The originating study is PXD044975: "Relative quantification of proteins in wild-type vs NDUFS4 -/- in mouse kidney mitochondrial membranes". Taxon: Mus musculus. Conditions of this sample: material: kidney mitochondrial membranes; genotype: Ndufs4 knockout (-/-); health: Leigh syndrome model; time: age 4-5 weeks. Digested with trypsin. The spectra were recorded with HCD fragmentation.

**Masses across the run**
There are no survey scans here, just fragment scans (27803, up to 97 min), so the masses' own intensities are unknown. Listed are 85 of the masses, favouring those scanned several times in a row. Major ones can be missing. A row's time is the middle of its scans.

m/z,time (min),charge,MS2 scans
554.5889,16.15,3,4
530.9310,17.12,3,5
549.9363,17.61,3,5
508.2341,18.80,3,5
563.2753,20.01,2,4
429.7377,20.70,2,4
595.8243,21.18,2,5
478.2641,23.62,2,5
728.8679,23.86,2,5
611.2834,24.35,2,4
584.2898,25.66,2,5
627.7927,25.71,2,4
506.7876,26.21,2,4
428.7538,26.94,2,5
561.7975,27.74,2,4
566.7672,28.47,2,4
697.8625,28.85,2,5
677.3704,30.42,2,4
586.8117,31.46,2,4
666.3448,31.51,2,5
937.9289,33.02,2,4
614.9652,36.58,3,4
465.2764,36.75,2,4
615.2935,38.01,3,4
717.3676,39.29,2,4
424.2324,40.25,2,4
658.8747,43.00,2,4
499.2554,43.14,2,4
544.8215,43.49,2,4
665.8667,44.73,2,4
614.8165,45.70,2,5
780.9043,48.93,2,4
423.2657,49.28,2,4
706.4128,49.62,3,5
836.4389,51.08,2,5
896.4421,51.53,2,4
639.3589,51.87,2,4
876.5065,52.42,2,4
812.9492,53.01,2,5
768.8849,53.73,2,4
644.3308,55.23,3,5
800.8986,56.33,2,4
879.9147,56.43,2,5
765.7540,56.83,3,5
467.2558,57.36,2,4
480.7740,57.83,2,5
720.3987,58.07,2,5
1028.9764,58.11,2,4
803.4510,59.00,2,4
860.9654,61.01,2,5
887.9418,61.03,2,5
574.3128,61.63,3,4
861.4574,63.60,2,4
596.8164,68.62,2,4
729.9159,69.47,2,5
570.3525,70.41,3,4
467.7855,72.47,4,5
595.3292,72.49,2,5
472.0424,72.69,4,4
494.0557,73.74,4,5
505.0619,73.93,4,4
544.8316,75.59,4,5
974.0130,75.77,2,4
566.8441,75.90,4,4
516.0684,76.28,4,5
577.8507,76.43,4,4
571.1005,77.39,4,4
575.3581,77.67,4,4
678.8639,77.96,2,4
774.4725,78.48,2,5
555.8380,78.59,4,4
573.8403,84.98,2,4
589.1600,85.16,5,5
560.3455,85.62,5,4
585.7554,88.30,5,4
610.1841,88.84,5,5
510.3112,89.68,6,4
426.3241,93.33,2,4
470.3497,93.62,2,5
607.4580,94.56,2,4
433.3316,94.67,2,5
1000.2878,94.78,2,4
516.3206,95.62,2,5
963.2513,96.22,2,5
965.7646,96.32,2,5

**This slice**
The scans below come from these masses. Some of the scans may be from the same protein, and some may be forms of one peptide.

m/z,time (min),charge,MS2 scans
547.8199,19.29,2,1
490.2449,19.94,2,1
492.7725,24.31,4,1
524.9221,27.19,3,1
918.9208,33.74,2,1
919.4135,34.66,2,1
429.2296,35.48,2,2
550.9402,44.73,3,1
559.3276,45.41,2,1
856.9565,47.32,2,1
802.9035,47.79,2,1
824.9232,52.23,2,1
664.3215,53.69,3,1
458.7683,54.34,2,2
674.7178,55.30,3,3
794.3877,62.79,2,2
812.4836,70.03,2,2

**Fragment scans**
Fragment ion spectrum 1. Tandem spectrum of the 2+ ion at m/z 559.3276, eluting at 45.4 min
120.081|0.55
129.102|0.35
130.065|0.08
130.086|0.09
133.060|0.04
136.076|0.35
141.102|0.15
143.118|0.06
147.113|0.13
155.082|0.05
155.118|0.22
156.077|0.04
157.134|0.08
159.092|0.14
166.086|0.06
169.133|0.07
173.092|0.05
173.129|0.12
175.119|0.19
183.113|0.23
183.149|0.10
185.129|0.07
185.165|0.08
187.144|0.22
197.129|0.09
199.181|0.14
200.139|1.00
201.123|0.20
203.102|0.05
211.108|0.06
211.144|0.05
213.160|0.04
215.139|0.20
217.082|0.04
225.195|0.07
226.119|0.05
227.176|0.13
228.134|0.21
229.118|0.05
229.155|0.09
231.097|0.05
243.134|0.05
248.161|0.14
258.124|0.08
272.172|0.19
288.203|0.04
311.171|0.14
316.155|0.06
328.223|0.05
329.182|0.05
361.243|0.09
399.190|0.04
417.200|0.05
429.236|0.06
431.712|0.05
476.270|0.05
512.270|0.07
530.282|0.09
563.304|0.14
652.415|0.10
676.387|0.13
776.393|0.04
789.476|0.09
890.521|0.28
Call: NITLLSDITK
Reliability: 99%
Assignments: {"y1": 147.113, "y2": 248.161, "y3": 361.243, "y4": 476.270, "y5": 563.304, "y6": 676.387, "y7": 789.476, "y8": 890.521, "b2": 228.134, "b3": 329.182, "y1-H2O": 129.102, "y1-NH3": 130.086, "b2-NH3": 211.108, "b3-H2O": 311.171, "a2": 200.139, "internal ITL": 328.223, "internal SDIT": 417.200, "internal LLSD": 429.236}

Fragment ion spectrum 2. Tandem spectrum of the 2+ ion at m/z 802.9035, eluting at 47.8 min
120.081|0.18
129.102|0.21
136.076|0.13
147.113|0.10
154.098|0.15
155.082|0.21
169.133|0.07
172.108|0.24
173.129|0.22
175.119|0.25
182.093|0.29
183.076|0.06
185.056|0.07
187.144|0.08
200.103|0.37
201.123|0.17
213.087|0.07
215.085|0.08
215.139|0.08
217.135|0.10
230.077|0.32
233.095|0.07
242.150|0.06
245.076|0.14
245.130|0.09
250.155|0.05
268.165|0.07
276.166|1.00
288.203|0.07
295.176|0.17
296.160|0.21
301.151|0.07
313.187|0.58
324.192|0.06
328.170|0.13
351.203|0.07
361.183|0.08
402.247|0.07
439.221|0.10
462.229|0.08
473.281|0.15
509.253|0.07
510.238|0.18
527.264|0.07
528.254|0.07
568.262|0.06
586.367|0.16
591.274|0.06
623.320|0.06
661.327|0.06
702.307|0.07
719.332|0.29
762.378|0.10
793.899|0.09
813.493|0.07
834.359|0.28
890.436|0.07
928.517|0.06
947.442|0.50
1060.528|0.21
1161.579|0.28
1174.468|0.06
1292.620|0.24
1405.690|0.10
Call: QAIMTILDQEADTR
Reliability: 99%
Assignments: {"y1": 175.119, "y2": 276.166, "y4": 462.229, "y5": 591.274, "y6": 719.332, "y7": 834.359, "y8": 947.442, "y9": 1060.528, "y10": 1161.579, "y11": 1292.620, "y12": 1405.690, "b2": 200.103, "b3": 313.187, "y6-NH3": 702.307, "b2-H2O": 182.093, "b2-NH3": 183.076, "b3-H2O": 295.176, "b3-NH3": 296.160, "b5-H2O": 527.264, "b5-NH3": 528.254, "a2": 172.108, "p-H2O 2+": 793.899, "internal TI-CO": 187.144, "internal MT-H2O": 215.085, "internal TI": 215.139, "internal IM-CO": 217.135, "internal MT": 233.095, "internal IM": 245.130}

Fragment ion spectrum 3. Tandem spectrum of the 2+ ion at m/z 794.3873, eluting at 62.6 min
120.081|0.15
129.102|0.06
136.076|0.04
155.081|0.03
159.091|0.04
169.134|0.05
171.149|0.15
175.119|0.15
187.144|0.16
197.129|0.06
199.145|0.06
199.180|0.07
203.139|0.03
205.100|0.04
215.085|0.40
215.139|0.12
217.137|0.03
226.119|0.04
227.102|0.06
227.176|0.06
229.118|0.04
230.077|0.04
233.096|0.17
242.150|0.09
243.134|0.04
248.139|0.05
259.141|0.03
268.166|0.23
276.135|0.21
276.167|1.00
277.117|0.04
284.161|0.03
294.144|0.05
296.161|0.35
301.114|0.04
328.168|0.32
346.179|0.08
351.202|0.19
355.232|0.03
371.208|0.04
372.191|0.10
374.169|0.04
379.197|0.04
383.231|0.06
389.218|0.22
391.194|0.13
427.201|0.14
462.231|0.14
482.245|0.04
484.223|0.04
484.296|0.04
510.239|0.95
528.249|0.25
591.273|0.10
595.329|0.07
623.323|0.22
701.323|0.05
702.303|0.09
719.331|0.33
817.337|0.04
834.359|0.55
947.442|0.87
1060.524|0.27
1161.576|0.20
Relative to scan 2, the neutral mass is about 17.03 Da lighter. Recurring here: scan 2's y2, y4, y5, y6, y7, y8, y9 and y10. Shifted by that mass: that scan's b3 to 296.161.
Call: (pyro)-QAIMTILDQEADTR
Reliability: 99%
Assignments: {"y1": 175.119, "y2": 276.167, "y3": 391.194, "y4": 462.231, "y5": 591.273, "y6": 719.331, "y7": 834.359, "y8": 947.442, "y9": 1060.524, "y10": 1161.576, "b3": 296.161, "b4": 427.201, "b5": 528.249, "y2-NH3": 259.141, "y3-NH3": 374.169, "y6-H2O": 701.323, "y6-NH3": 702.303, "y7-NH3": 817.337, "b5-H2O": 510.239, "b6-H2O": 623.323, "a2": 155.081, "a3": 268.166, "internal TI-CO": 187.144, "internal TI-H2O": 197.129, "internal IL-CO": 199.180, "internal MT-CO": 205.100, "internal MT-H2O": 215.085, "internal TI": 215.139, "internal IL": 227.176, "internal LD": 229.118, "internal MT": 233.096, "internal IMT-H2O": 328.168, "internal IMT": 346.179}

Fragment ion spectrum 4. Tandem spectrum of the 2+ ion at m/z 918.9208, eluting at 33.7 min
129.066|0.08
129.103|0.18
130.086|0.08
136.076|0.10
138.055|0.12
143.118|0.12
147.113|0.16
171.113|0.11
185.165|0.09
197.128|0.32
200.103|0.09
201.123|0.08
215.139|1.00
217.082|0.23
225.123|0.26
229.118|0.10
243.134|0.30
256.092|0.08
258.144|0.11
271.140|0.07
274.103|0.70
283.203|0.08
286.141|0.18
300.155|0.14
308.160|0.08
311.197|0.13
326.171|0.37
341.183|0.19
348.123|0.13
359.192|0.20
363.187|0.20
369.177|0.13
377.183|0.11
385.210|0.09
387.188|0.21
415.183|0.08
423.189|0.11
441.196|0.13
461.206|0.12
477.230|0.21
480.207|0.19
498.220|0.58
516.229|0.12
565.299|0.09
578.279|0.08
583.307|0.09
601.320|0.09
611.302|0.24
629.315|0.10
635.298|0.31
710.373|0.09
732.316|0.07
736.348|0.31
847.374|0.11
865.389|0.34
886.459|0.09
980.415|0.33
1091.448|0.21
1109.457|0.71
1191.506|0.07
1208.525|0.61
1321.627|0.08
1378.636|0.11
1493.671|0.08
Call: ELTDGLVEDETGTNSEK
Reliability: 99%
Assignments: {"y1": 147.113, "y3": 363.187, "y4": 477.230, "y5": 578.279, "y6": 635.298, "y7": 736.348, "y8": 865.389, "y9": 980.415, "y10": 1109.457, "y11": 1208.525, "y13": 1378.636, "y14": 1493.671, "b2": 243.134, "b5": 516.229, "b6": 629.315, "y1-H2O": 129.103, "y1-NH3": 130.086, "y2-H2O": 258.144, "y8-H2O": 847.374, "y10-H2O": 1091.448, "y11-NH3": 1191.506, "b2-H2O": 225.123, "b3-H2O": 326.171, "b4-H2O": 441.196, "b5-H2O": 498.220, "b6-H2O": 611.302, "b7-H2O": 710.373, "a2": 215.139, "a6": 601.320, "internal GL-CO": 143.118, "internal GL": 171.113, "internal VE-CO": 201.123, "internal TD": 217.082, "internal VE": 229.118, "internal TDG-H2O": 256.092, "internal TDG": 274.103, "internal DGL": 286.141, "internal DGLV": 385.210, "internal LTDG": 387.188}

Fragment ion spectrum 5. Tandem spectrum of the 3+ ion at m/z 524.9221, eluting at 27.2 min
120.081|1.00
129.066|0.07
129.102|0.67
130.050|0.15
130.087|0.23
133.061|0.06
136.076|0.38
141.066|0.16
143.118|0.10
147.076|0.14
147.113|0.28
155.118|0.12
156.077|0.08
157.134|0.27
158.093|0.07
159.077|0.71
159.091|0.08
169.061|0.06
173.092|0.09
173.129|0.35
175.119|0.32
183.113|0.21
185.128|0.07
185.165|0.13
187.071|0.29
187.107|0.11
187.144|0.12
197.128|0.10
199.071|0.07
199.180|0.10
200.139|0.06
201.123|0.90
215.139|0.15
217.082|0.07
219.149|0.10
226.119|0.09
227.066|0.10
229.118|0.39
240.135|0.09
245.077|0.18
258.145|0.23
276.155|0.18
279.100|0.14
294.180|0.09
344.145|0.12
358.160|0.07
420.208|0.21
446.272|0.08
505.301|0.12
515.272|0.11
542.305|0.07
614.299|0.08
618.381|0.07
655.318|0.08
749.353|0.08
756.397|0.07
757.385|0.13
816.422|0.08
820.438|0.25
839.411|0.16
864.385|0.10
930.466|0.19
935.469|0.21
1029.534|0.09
Call: DAEDIVNTARPDEK
Reliability: 90%
Assignments: {"y1": 147.113, "y2": 276.155, "y7": 816.422, "y8": 930.466, "y9": 1029.534, "y9 2+": 515.272, "b2": 187.071, "y1-H2O": 129.102, "y1-NH3": 130.087, "y2-H2O": 258.145, "b2-H2O": 169.061, "a2": 159.077, "internal EDI": 358.160}

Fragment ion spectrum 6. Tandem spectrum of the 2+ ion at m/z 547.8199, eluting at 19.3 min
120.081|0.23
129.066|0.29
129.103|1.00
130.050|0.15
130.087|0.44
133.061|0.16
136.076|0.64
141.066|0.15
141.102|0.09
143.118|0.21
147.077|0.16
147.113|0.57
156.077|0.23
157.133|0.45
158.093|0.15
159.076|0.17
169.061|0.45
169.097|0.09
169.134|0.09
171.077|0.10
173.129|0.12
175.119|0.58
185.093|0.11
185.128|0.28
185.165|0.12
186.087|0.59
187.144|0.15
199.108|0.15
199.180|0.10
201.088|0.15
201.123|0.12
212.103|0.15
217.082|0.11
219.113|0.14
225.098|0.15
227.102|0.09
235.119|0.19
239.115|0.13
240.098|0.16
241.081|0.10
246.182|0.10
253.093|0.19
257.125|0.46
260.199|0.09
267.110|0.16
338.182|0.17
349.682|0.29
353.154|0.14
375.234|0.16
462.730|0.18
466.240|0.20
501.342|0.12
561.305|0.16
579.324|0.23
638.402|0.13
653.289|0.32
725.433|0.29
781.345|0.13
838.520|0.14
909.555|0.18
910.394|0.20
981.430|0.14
Call: GQAISHQLLK
Reliability: 99%
Assignments: {"y1": 147.113, "y2": 260.199, "y4": 501.342, "y5": 638.402, "y6": 725.433, "y7": 838.520, "y8": 909.555, "b2": 186.087, "b3": 257.125, "y1-H2O": 129.103, "y1-NH3": 130.087, "b2-NH3": 169.061, "b3-H2O": 239.115, "b3-NH3": 240.098, "a2": 158.093, "internal ISH": 338.182, "internal ISHQ": 466.240}

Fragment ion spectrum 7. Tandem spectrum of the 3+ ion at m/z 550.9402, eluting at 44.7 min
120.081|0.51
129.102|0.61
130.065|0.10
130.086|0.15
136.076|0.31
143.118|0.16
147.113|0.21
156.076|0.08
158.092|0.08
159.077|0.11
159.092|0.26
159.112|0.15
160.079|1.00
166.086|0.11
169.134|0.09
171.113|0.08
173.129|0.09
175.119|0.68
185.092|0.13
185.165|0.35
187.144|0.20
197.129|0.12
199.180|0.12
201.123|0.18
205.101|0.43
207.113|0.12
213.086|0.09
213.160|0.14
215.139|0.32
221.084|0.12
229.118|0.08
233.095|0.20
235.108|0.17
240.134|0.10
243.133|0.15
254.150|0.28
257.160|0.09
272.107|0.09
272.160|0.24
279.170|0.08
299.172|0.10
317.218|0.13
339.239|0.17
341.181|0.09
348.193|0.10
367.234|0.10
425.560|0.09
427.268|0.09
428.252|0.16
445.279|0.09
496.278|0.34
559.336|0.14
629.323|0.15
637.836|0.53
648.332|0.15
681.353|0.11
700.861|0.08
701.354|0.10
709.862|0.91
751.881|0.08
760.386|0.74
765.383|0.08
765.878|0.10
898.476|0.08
Call: MTGSPADRFEVWVR
Reliability: 99%
Assignments: {"y1": 175.119, "y4": 559.336, "y7 2+": 496.278, "y10 2+": 637.836, "y11 2+": 681.353, "y12 2+": 709.862, "y13 2+": 760.386, "b2": 233.095, "y1-NH3": 158.092, "y2-NH3": 257.160, "y10-NH3 2+": 629.323, "y12-H2O 2+": 700.861, "y12-NH3 2+": 701.354, "b3-H2O": 272.107, "a2": 205.101, "internal TG": 159.077, "internal SP": 185.092, "internal EV-CO": 201.123, "internal EV": 229.118, "imm. F": 120.081, "imm. W": 159.092}

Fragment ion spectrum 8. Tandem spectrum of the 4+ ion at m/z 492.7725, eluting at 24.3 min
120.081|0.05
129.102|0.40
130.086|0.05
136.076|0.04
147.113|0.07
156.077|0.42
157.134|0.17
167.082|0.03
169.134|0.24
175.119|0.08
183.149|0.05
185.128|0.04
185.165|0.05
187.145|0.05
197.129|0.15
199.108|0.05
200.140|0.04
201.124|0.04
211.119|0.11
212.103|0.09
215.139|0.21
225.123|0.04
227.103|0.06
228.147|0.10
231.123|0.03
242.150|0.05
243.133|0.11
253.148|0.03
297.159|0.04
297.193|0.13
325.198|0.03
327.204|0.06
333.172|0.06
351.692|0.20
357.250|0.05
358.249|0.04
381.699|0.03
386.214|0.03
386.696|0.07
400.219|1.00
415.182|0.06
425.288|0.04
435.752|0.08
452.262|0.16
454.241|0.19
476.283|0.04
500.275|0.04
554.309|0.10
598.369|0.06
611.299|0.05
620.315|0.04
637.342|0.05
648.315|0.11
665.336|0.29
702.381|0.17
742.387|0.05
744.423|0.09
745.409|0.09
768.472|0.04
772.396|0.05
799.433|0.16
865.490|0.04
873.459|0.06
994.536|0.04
Call: ARPEPNPVIEGDLKPAKH
Reliability: 99%
Assignments: {"y1": 156.077, "y4": 452.262, "y8": 865.490, "y9": 994.536, "y10 2+": 554.309, "b2": 228.147, "b3": 325.198, "b4": 454.241, "b6": 665.336, "b6 2+": 333.172, "b7 2+": 381.699, "b2-NH3": 211.119, "b6-NH3": 648.315, "a6": 637.342, "internal KPA": 297.193, "internal IEGD": 415.182, "internal KPAK": 425.288, "internal PVIEGD": 611.299}

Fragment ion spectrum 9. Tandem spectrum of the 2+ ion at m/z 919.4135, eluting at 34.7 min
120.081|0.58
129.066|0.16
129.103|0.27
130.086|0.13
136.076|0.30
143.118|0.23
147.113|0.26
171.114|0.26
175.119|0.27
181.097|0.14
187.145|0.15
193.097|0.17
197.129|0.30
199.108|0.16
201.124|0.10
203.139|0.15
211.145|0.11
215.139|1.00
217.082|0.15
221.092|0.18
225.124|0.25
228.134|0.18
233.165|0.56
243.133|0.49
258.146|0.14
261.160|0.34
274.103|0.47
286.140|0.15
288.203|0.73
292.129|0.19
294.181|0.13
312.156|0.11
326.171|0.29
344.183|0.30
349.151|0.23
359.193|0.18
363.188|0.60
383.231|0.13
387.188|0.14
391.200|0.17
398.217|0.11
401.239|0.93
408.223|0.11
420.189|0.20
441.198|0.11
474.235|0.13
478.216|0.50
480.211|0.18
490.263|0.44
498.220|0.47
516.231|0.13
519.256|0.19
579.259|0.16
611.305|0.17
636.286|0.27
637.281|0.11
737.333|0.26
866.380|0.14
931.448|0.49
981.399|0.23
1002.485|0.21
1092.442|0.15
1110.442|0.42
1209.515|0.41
Compared with scan 4, the neutral mass is about 0.99 Da heavier. Recurring here: scan 4's b2, b5, y1 and y3. Shifted by that mass: that scan's y4 to 478.216, y5 to 579.259, y6 to 636.286, y7 to 737.333, y8 to 866.380.
Call: ELTDGLVEDETGTN(deam)SEK
Reliability: 99%
Assignments: {"y1": 147.113, "y3": 363.188, "y4": 478.216, "y5": 579.259, "y6": 636.286, "y7": 737.333, "y8": 866.380, "y9": 981.399, "y10": 1110.442, "y11": 1209.515, "b2": 243.133, "b3": 344.183, "b5": 516.231, "y1-H2O": 129.103, "y1-NH3": 130.086, "y2-H2O": 258.146, "y10-H2O": 1092.442, "b2-H2O": 225.124, "b3-H2O": 326.171, "b4-H2O": 441.198, "b5-H2O": 498.220, "b6-H2O": 611.305, "a2": 215.139, "internal TDG": 274.103, "internal DGL": 286.140, "internal LTDG": 387.188}

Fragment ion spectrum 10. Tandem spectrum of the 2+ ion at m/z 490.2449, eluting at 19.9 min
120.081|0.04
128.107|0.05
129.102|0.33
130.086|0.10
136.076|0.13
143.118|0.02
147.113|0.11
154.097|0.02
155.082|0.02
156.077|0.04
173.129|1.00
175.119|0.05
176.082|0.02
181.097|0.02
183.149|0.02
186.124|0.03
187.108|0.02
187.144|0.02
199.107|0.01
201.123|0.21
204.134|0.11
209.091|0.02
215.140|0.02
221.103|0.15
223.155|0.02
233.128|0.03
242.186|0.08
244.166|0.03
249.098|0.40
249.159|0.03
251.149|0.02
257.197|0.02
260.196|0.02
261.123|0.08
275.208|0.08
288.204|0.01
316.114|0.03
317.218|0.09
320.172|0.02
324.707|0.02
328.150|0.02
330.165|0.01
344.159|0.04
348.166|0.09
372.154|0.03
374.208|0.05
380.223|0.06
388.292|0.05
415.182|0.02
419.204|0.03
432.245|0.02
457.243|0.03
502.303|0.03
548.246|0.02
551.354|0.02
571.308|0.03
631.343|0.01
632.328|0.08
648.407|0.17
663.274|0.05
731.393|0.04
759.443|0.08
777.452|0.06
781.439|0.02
Call: EDFRDGLK
Reliability: 65%
Assignments: {"y1": 147.113, "y2": 260.196, "y3": 317.218, "y4": 432.245, "b4": 548.246, "b5": 663.274, "y1-H2O": 129.102, "y1-NH3": 130.086, "y2-H2O": 242.186, "imm. F": 120.081}

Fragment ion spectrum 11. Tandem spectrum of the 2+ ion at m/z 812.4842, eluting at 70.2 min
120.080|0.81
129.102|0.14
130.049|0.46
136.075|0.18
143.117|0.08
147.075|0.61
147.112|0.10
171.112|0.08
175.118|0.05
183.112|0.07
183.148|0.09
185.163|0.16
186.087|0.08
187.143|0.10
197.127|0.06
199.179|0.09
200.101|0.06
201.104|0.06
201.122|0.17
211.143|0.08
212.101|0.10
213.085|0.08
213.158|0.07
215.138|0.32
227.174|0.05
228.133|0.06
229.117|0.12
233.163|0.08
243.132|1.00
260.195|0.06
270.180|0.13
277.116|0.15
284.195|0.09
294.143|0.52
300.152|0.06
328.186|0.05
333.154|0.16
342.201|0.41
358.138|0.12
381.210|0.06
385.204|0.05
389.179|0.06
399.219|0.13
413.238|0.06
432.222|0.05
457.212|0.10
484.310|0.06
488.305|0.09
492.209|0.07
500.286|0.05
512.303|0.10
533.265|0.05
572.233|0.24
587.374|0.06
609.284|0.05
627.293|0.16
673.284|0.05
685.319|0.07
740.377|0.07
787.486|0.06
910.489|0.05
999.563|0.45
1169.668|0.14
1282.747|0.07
Call: LEVIGLPDSIVDILK
Reliability: 99%
Assignments: {"y1": 147.112, "y2": 260.195, "y4": 488.305, "y5": 587.374, "y7": 787.486, "y9": 999.563, "y9 2+": 500.286, "y11": 1169.668, "y12": 1282.747, "b2": 243.132, "b3": 342.201, "b5": 512.303, "y1-H2O": 129.102, "a2": 215.138, "a5": 484.310, "internal VIG": 270.180, "internal IGL": 284.195, "internal IVD": 328.186, "internal EVIG": 399.219, "internal PDSIVD": 627.293}

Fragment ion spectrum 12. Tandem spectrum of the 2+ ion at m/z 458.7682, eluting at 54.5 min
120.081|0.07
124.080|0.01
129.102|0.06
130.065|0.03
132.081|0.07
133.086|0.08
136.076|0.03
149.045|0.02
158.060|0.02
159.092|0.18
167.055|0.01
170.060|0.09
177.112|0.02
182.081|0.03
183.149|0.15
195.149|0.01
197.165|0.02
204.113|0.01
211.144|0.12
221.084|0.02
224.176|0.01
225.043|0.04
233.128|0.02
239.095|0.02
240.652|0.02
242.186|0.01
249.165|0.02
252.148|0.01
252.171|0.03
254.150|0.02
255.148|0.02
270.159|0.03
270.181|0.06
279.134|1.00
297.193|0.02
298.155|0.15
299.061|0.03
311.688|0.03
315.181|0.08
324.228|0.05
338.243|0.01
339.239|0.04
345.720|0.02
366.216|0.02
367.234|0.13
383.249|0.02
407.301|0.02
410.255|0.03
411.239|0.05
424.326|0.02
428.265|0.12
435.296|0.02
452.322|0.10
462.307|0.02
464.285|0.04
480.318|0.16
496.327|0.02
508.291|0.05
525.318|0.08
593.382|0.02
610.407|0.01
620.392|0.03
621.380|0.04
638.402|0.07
Call: WKLPIPY
Reliability: 95%
Assignments: {"y1": 182.081, "y2": 279.134, "b2": 315.181, "b3": 428.265, "b4": 525.318, "b5": 638.402, "b2-NH3": 298.155, "b3-H2O": 410.255, "b3-NH3": 411.239, "b4-NH3": 508.291, "b5-H2O": 620.392, "b5-NH3": 621.380, "a5": 610.407, "internal LP-CO": 183.149, "internal LP": 211.144, "internal KL": 242.186, "internal LPI": 324.228, "internal KLP": 339.239, "internal KLPI": 452.322, "imm. Y": 136.076, "imm. W": 159.092}

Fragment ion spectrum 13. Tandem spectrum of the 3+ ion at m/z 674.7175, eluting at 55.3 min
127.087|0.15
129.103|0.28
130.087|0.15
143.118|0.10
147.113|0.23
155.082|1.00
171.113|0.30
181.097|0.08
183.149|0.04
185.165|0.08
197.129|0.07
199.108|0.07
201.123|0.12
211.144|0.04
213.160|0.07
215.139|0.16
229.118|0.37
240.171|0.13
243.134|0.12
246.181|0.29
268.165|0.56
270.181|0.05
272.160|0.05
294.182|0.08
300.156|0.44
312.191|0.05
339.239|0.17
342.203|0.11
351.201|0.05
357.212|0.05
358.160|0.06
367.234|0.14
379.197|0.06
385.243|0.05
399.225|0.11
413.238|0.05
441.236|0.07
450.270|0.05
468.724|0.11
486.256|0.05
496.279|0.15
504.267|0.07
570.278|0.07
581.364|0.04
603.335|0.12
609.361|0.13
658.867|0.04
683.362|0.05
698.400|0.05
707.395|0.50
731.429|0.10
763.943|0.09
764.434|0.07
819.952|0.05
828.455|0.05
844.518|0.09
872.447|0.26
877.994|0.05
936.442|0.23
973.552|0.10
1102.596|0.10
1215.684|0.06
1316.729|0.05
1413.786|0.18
Call: PGIVELPTLEELKVEEVK
Reliability: 99%
Assignments: {"y1": 147.113, "y2": 246.181, "y4": 504.267, "y5": 603.335, "y6": 731.429, "y7": 844.518, "y8": 973.552, "y9": 1102.596, "y10": 1215.684, "y11": 1316.729, "y11 2+": 658.867, "y12": 1413.786, "y12 2+": 707.395, "y13 2+": 763.943, "y14 2+": 828.455, "y15 2+": 877.994, "b2": 155.082, "b3": 268.165, "b4": 367.234, "b5": 496.279, "b6": 609.361, "y1-H2O": 129.103, "y1-NH3": 130.087, "y3-H2O": 357.212, "y4-H2O": 486.256, "y14-NH3 2+": 819.952, "a2": 127.087, "a3": 240.171, "a4": 339.239, "a6": 581.364, "internal GI-CO": 143.118, "internal GI": 171.113, "internal PT-H2O": 181.097, "internal LP-CO": 183.149, "internal IV-CO": 185.165, "internal TL-H2O": 197.129, "internal PT": 199.108, "internal VE-CO": 201.123, "internal LP": 211.144, "internal IV": 213.160, "internal TL": 215.139, "internal VE": 229.118, "internal EL": 243.134, "internal GIV": 270.181, "internal LPT-H2O": 294.182, "internal LPT": 312.191, "internal IVE": 342.203, "internal VEE": 358.160, "internal GIVE": 399.225, "internal ELPT": 441.236, "internal PTLEE": 570.278, "internal PTLEEL": 683.362}

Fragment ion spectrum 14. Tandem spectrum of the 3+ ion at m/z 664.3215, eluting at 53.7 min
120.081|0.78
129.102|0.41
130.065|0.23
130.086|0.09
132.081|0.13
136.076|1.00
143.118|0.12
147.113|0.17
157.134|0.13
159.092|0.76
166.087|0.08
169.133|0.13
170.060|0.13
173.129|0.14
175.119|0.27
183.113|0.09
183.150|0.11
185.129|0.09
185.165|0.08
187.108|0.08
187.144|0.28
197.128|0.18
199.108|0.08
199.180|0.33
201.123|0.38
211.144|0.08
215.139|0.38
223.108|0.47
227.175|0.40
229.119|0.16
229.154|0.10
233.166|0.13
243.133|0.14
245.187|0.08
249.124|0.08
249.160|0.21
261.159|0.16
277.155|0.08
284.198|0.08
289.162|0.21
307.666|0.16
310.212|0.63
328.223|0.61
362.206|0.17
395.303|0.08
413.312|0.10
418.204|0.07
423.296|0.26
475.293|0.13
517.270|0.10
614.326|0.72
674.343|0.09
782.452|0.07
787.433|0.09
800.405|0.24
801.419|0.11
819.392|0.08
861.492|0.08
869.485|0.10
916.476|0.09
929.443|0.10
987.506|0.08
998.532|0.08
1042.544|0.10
Call: LYSGDNDAILEWPVENR
Reliability: 99%
Assignments: {"y1": 175.119, "y2": 289.162, "y3": 418.204, "y4": 517.270, "y5": 614.326, "y5 2+": 307.666, "y6": 800.405, "y7": 929.443, "b2": 277.155, "a2": 249.160, "imm. Y": 136.076, "imm. W": 159.092}

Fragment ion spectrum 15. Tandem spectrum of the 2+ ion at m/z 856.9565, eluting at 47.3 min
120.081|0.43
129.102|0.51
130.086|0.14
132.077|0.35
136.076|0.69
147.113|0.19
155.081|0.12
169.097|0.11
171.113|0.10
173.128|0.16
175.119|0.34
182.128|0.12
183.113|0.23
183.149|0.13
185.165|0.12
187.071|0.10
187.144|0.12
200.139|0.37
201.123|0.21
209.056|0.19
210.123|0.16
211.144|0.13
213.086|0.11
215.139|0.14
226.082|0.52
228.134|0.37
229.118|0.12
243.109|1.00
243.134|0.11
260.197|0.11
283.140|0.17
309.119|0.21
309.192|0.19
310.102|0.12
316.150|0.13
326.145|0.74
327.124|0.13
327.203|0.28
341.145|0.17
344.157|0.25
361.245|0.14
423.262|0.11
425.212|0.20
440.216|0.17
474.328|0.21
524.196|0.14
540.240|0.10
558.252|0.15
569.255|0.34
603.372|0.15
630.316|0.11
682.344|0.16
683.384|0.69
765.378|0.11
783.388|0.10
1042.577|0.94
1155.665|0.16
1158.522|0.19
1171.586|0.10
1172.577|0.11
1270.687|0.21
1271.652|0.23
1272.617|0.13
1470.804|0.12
Call: NQTVDIPENVEITLK
Reliability: 99%
Assignments: {"y1": 147.113, "y2": 260.197, "y3": 361.245, "y4": 474.328, "y5": 603.372, "y9": 1042.577, "y10": 1155.665, "y11": 1270.687, "y13": 1470.804, "b2": 243.109, "b3": 344.157, "b5": 558.252, "y1-H2O": 129.102, "y1-NH3": 130.086, "b2-NH3": 226.082, "b3-H2O": 326.145, "b4-H2O": 425.212, "b5-H2O": 540.240, "internal TVD": 316.150, "internal PEN": 341.145, "internal PENV": 440.216, "internal PENVE": 569.255, "internal PENVEI": 682.344}

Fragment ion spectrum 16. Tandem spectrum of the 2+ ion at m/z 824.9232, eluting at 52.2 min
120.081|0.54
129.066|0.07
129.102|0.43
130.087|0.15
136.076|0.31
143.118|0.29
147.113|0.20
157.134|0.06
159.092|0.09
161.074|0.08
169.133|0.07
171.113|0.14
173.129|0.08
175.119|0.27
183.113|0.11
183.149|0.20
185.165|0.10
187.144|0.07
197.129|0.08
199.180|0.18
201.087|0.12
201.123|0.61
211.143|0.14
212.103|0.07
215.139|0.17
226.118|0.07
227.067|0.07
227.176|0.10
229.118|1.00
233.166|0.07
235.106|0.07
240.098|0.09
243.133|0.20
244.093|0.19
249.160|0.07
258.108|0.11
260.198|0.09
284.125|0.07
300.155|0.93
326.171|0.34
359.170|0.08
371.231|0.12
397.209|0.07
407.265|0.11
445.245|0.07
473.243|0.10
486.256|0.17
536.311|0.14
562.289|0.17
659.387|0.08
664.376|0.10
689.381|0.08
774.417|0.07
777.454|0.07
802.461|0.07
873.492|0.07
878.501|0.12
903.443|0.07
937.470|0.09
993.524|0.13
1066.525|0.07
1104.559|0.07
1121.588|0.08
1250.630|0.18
Call: VEAVEQDTLQEFLK
Reliability: 99%
Assignments: {"y1": 147.113, "y2": 260.198, "y3": 407.265, "y4": 536.311, "y5": 664.376, "y6": 777.454, "y7": 878.501, "y8": 993.524, "y9": 1121.588, "y10": 1250.630, "b2": 229.118, "b3": 300.155, "y1-H2O": 129.102, "y1-NH3": 130.087, "y9-NH3": 1104.559, "a2": 201.123, "internal AV-CO": 143.118, "internal AV": 171.113, "internal TL-CO": 187.144, "internal TL-H2O": 197.129, "internal EA": 201.087, "internal TL": 215.139, "internal EQ-H2O": 240.098, "internal QD": 244.093, "internal EQ": 258.108, "imm. F": 120.081}

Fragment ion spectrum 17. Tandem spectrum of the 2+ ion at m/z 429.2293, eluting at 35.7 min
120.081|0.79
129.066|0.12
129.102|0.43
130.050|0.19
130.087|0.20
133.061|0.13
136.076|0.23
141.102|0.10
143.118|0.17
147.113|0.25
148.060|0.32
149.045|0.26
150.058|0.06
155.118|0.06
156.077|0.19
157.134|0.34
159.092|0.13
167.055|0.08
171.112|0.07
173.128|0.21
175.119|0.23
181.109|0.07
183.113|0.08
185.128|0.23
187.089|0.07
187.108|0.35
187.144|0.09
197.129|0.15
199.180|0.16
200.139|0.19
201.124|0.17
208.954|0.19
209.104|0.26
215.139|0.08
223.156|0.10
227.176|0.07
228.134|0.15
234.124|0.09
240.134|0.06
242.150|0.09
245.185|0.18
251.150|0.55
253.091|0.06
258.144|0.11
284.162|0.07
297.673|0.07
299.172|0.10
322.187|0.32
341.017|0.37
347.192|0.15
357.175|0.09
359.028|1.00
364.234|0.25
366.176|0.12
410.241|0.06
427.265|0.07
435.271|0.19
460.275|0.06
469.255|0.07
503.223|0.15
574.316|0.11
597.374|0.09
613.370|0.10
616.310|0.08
Call: GAILHAFE
Reliability: 50%
Assignments: {"y1": 148.060, "y4": 503.223, "y5": 616.310, "b2": 129.066, "b3": 242.150, "y1-H2O": 130.050, "imm. F": 120.081}

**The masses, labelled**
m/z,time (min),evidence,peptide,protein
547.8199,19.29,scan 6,GQAISHQLLK,Mep1a
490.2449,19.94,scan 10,EDFRDGLK (uncertain),"Actn4 (or a close relative), if the peptide is right"
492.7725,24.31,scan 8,ARPEPNPVIEGDLKPAKH,Ndufa8
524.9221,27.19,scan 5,DAEDIVNTARPDEK,Actn4
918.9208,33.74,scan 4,ELTDGLVEDETGTNSEK,Slc12a3
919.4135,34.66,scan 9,ELTDGLVEDETGTN(deam)SEK,Slc12a3
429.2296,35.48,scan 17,GAILHAFE (uncertain),"Mep1a, if the peptide is right"
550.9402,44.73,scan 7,MTGSPADRFEVWVR,Mep1a
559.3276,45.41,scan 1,NITLLSDITK,Prdx3
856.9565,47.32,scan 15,NQTVDIPENVEITLK,Rpl9
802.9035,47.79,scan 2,QAIMTILDQEADTR,Mep1a
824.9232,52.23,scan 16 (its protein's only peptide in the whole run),VEAVEQDTLQEFLK,Sh3bgrl3 (rests on one peptide)
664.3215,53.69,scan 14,LYSGDNDAILEWPVENR,Mep1a
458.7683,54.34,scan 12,WKLPIPY,Mep1a
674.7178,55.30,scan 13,PGIVELPTLEELKVEEVK,Ndufa8
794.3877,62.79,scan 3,(pyro)-QAIMTILDQEADTR,Mep1a
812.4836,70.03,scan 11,LEVIGLPDSIVDILK,Fam210a

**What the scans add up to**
- Scans 2, 3, 6, 7, 12 and 14: 5 peptides of Meprin A subunit alpha (Mep1a, P28825). These scans cover residues 74-80, 349-362, 489-519 and 569-578 of its 747 residues. Scan 17 may belong here too.
- Scans 8 and 13: 2 peptides of NADH dehydrogenase [ubiquinone] 1 alpha subcomplex subunit 8 (Ndufa8, Q9DCJ5). These scans cover residues 2-19 and 146-163 of its 172 residues.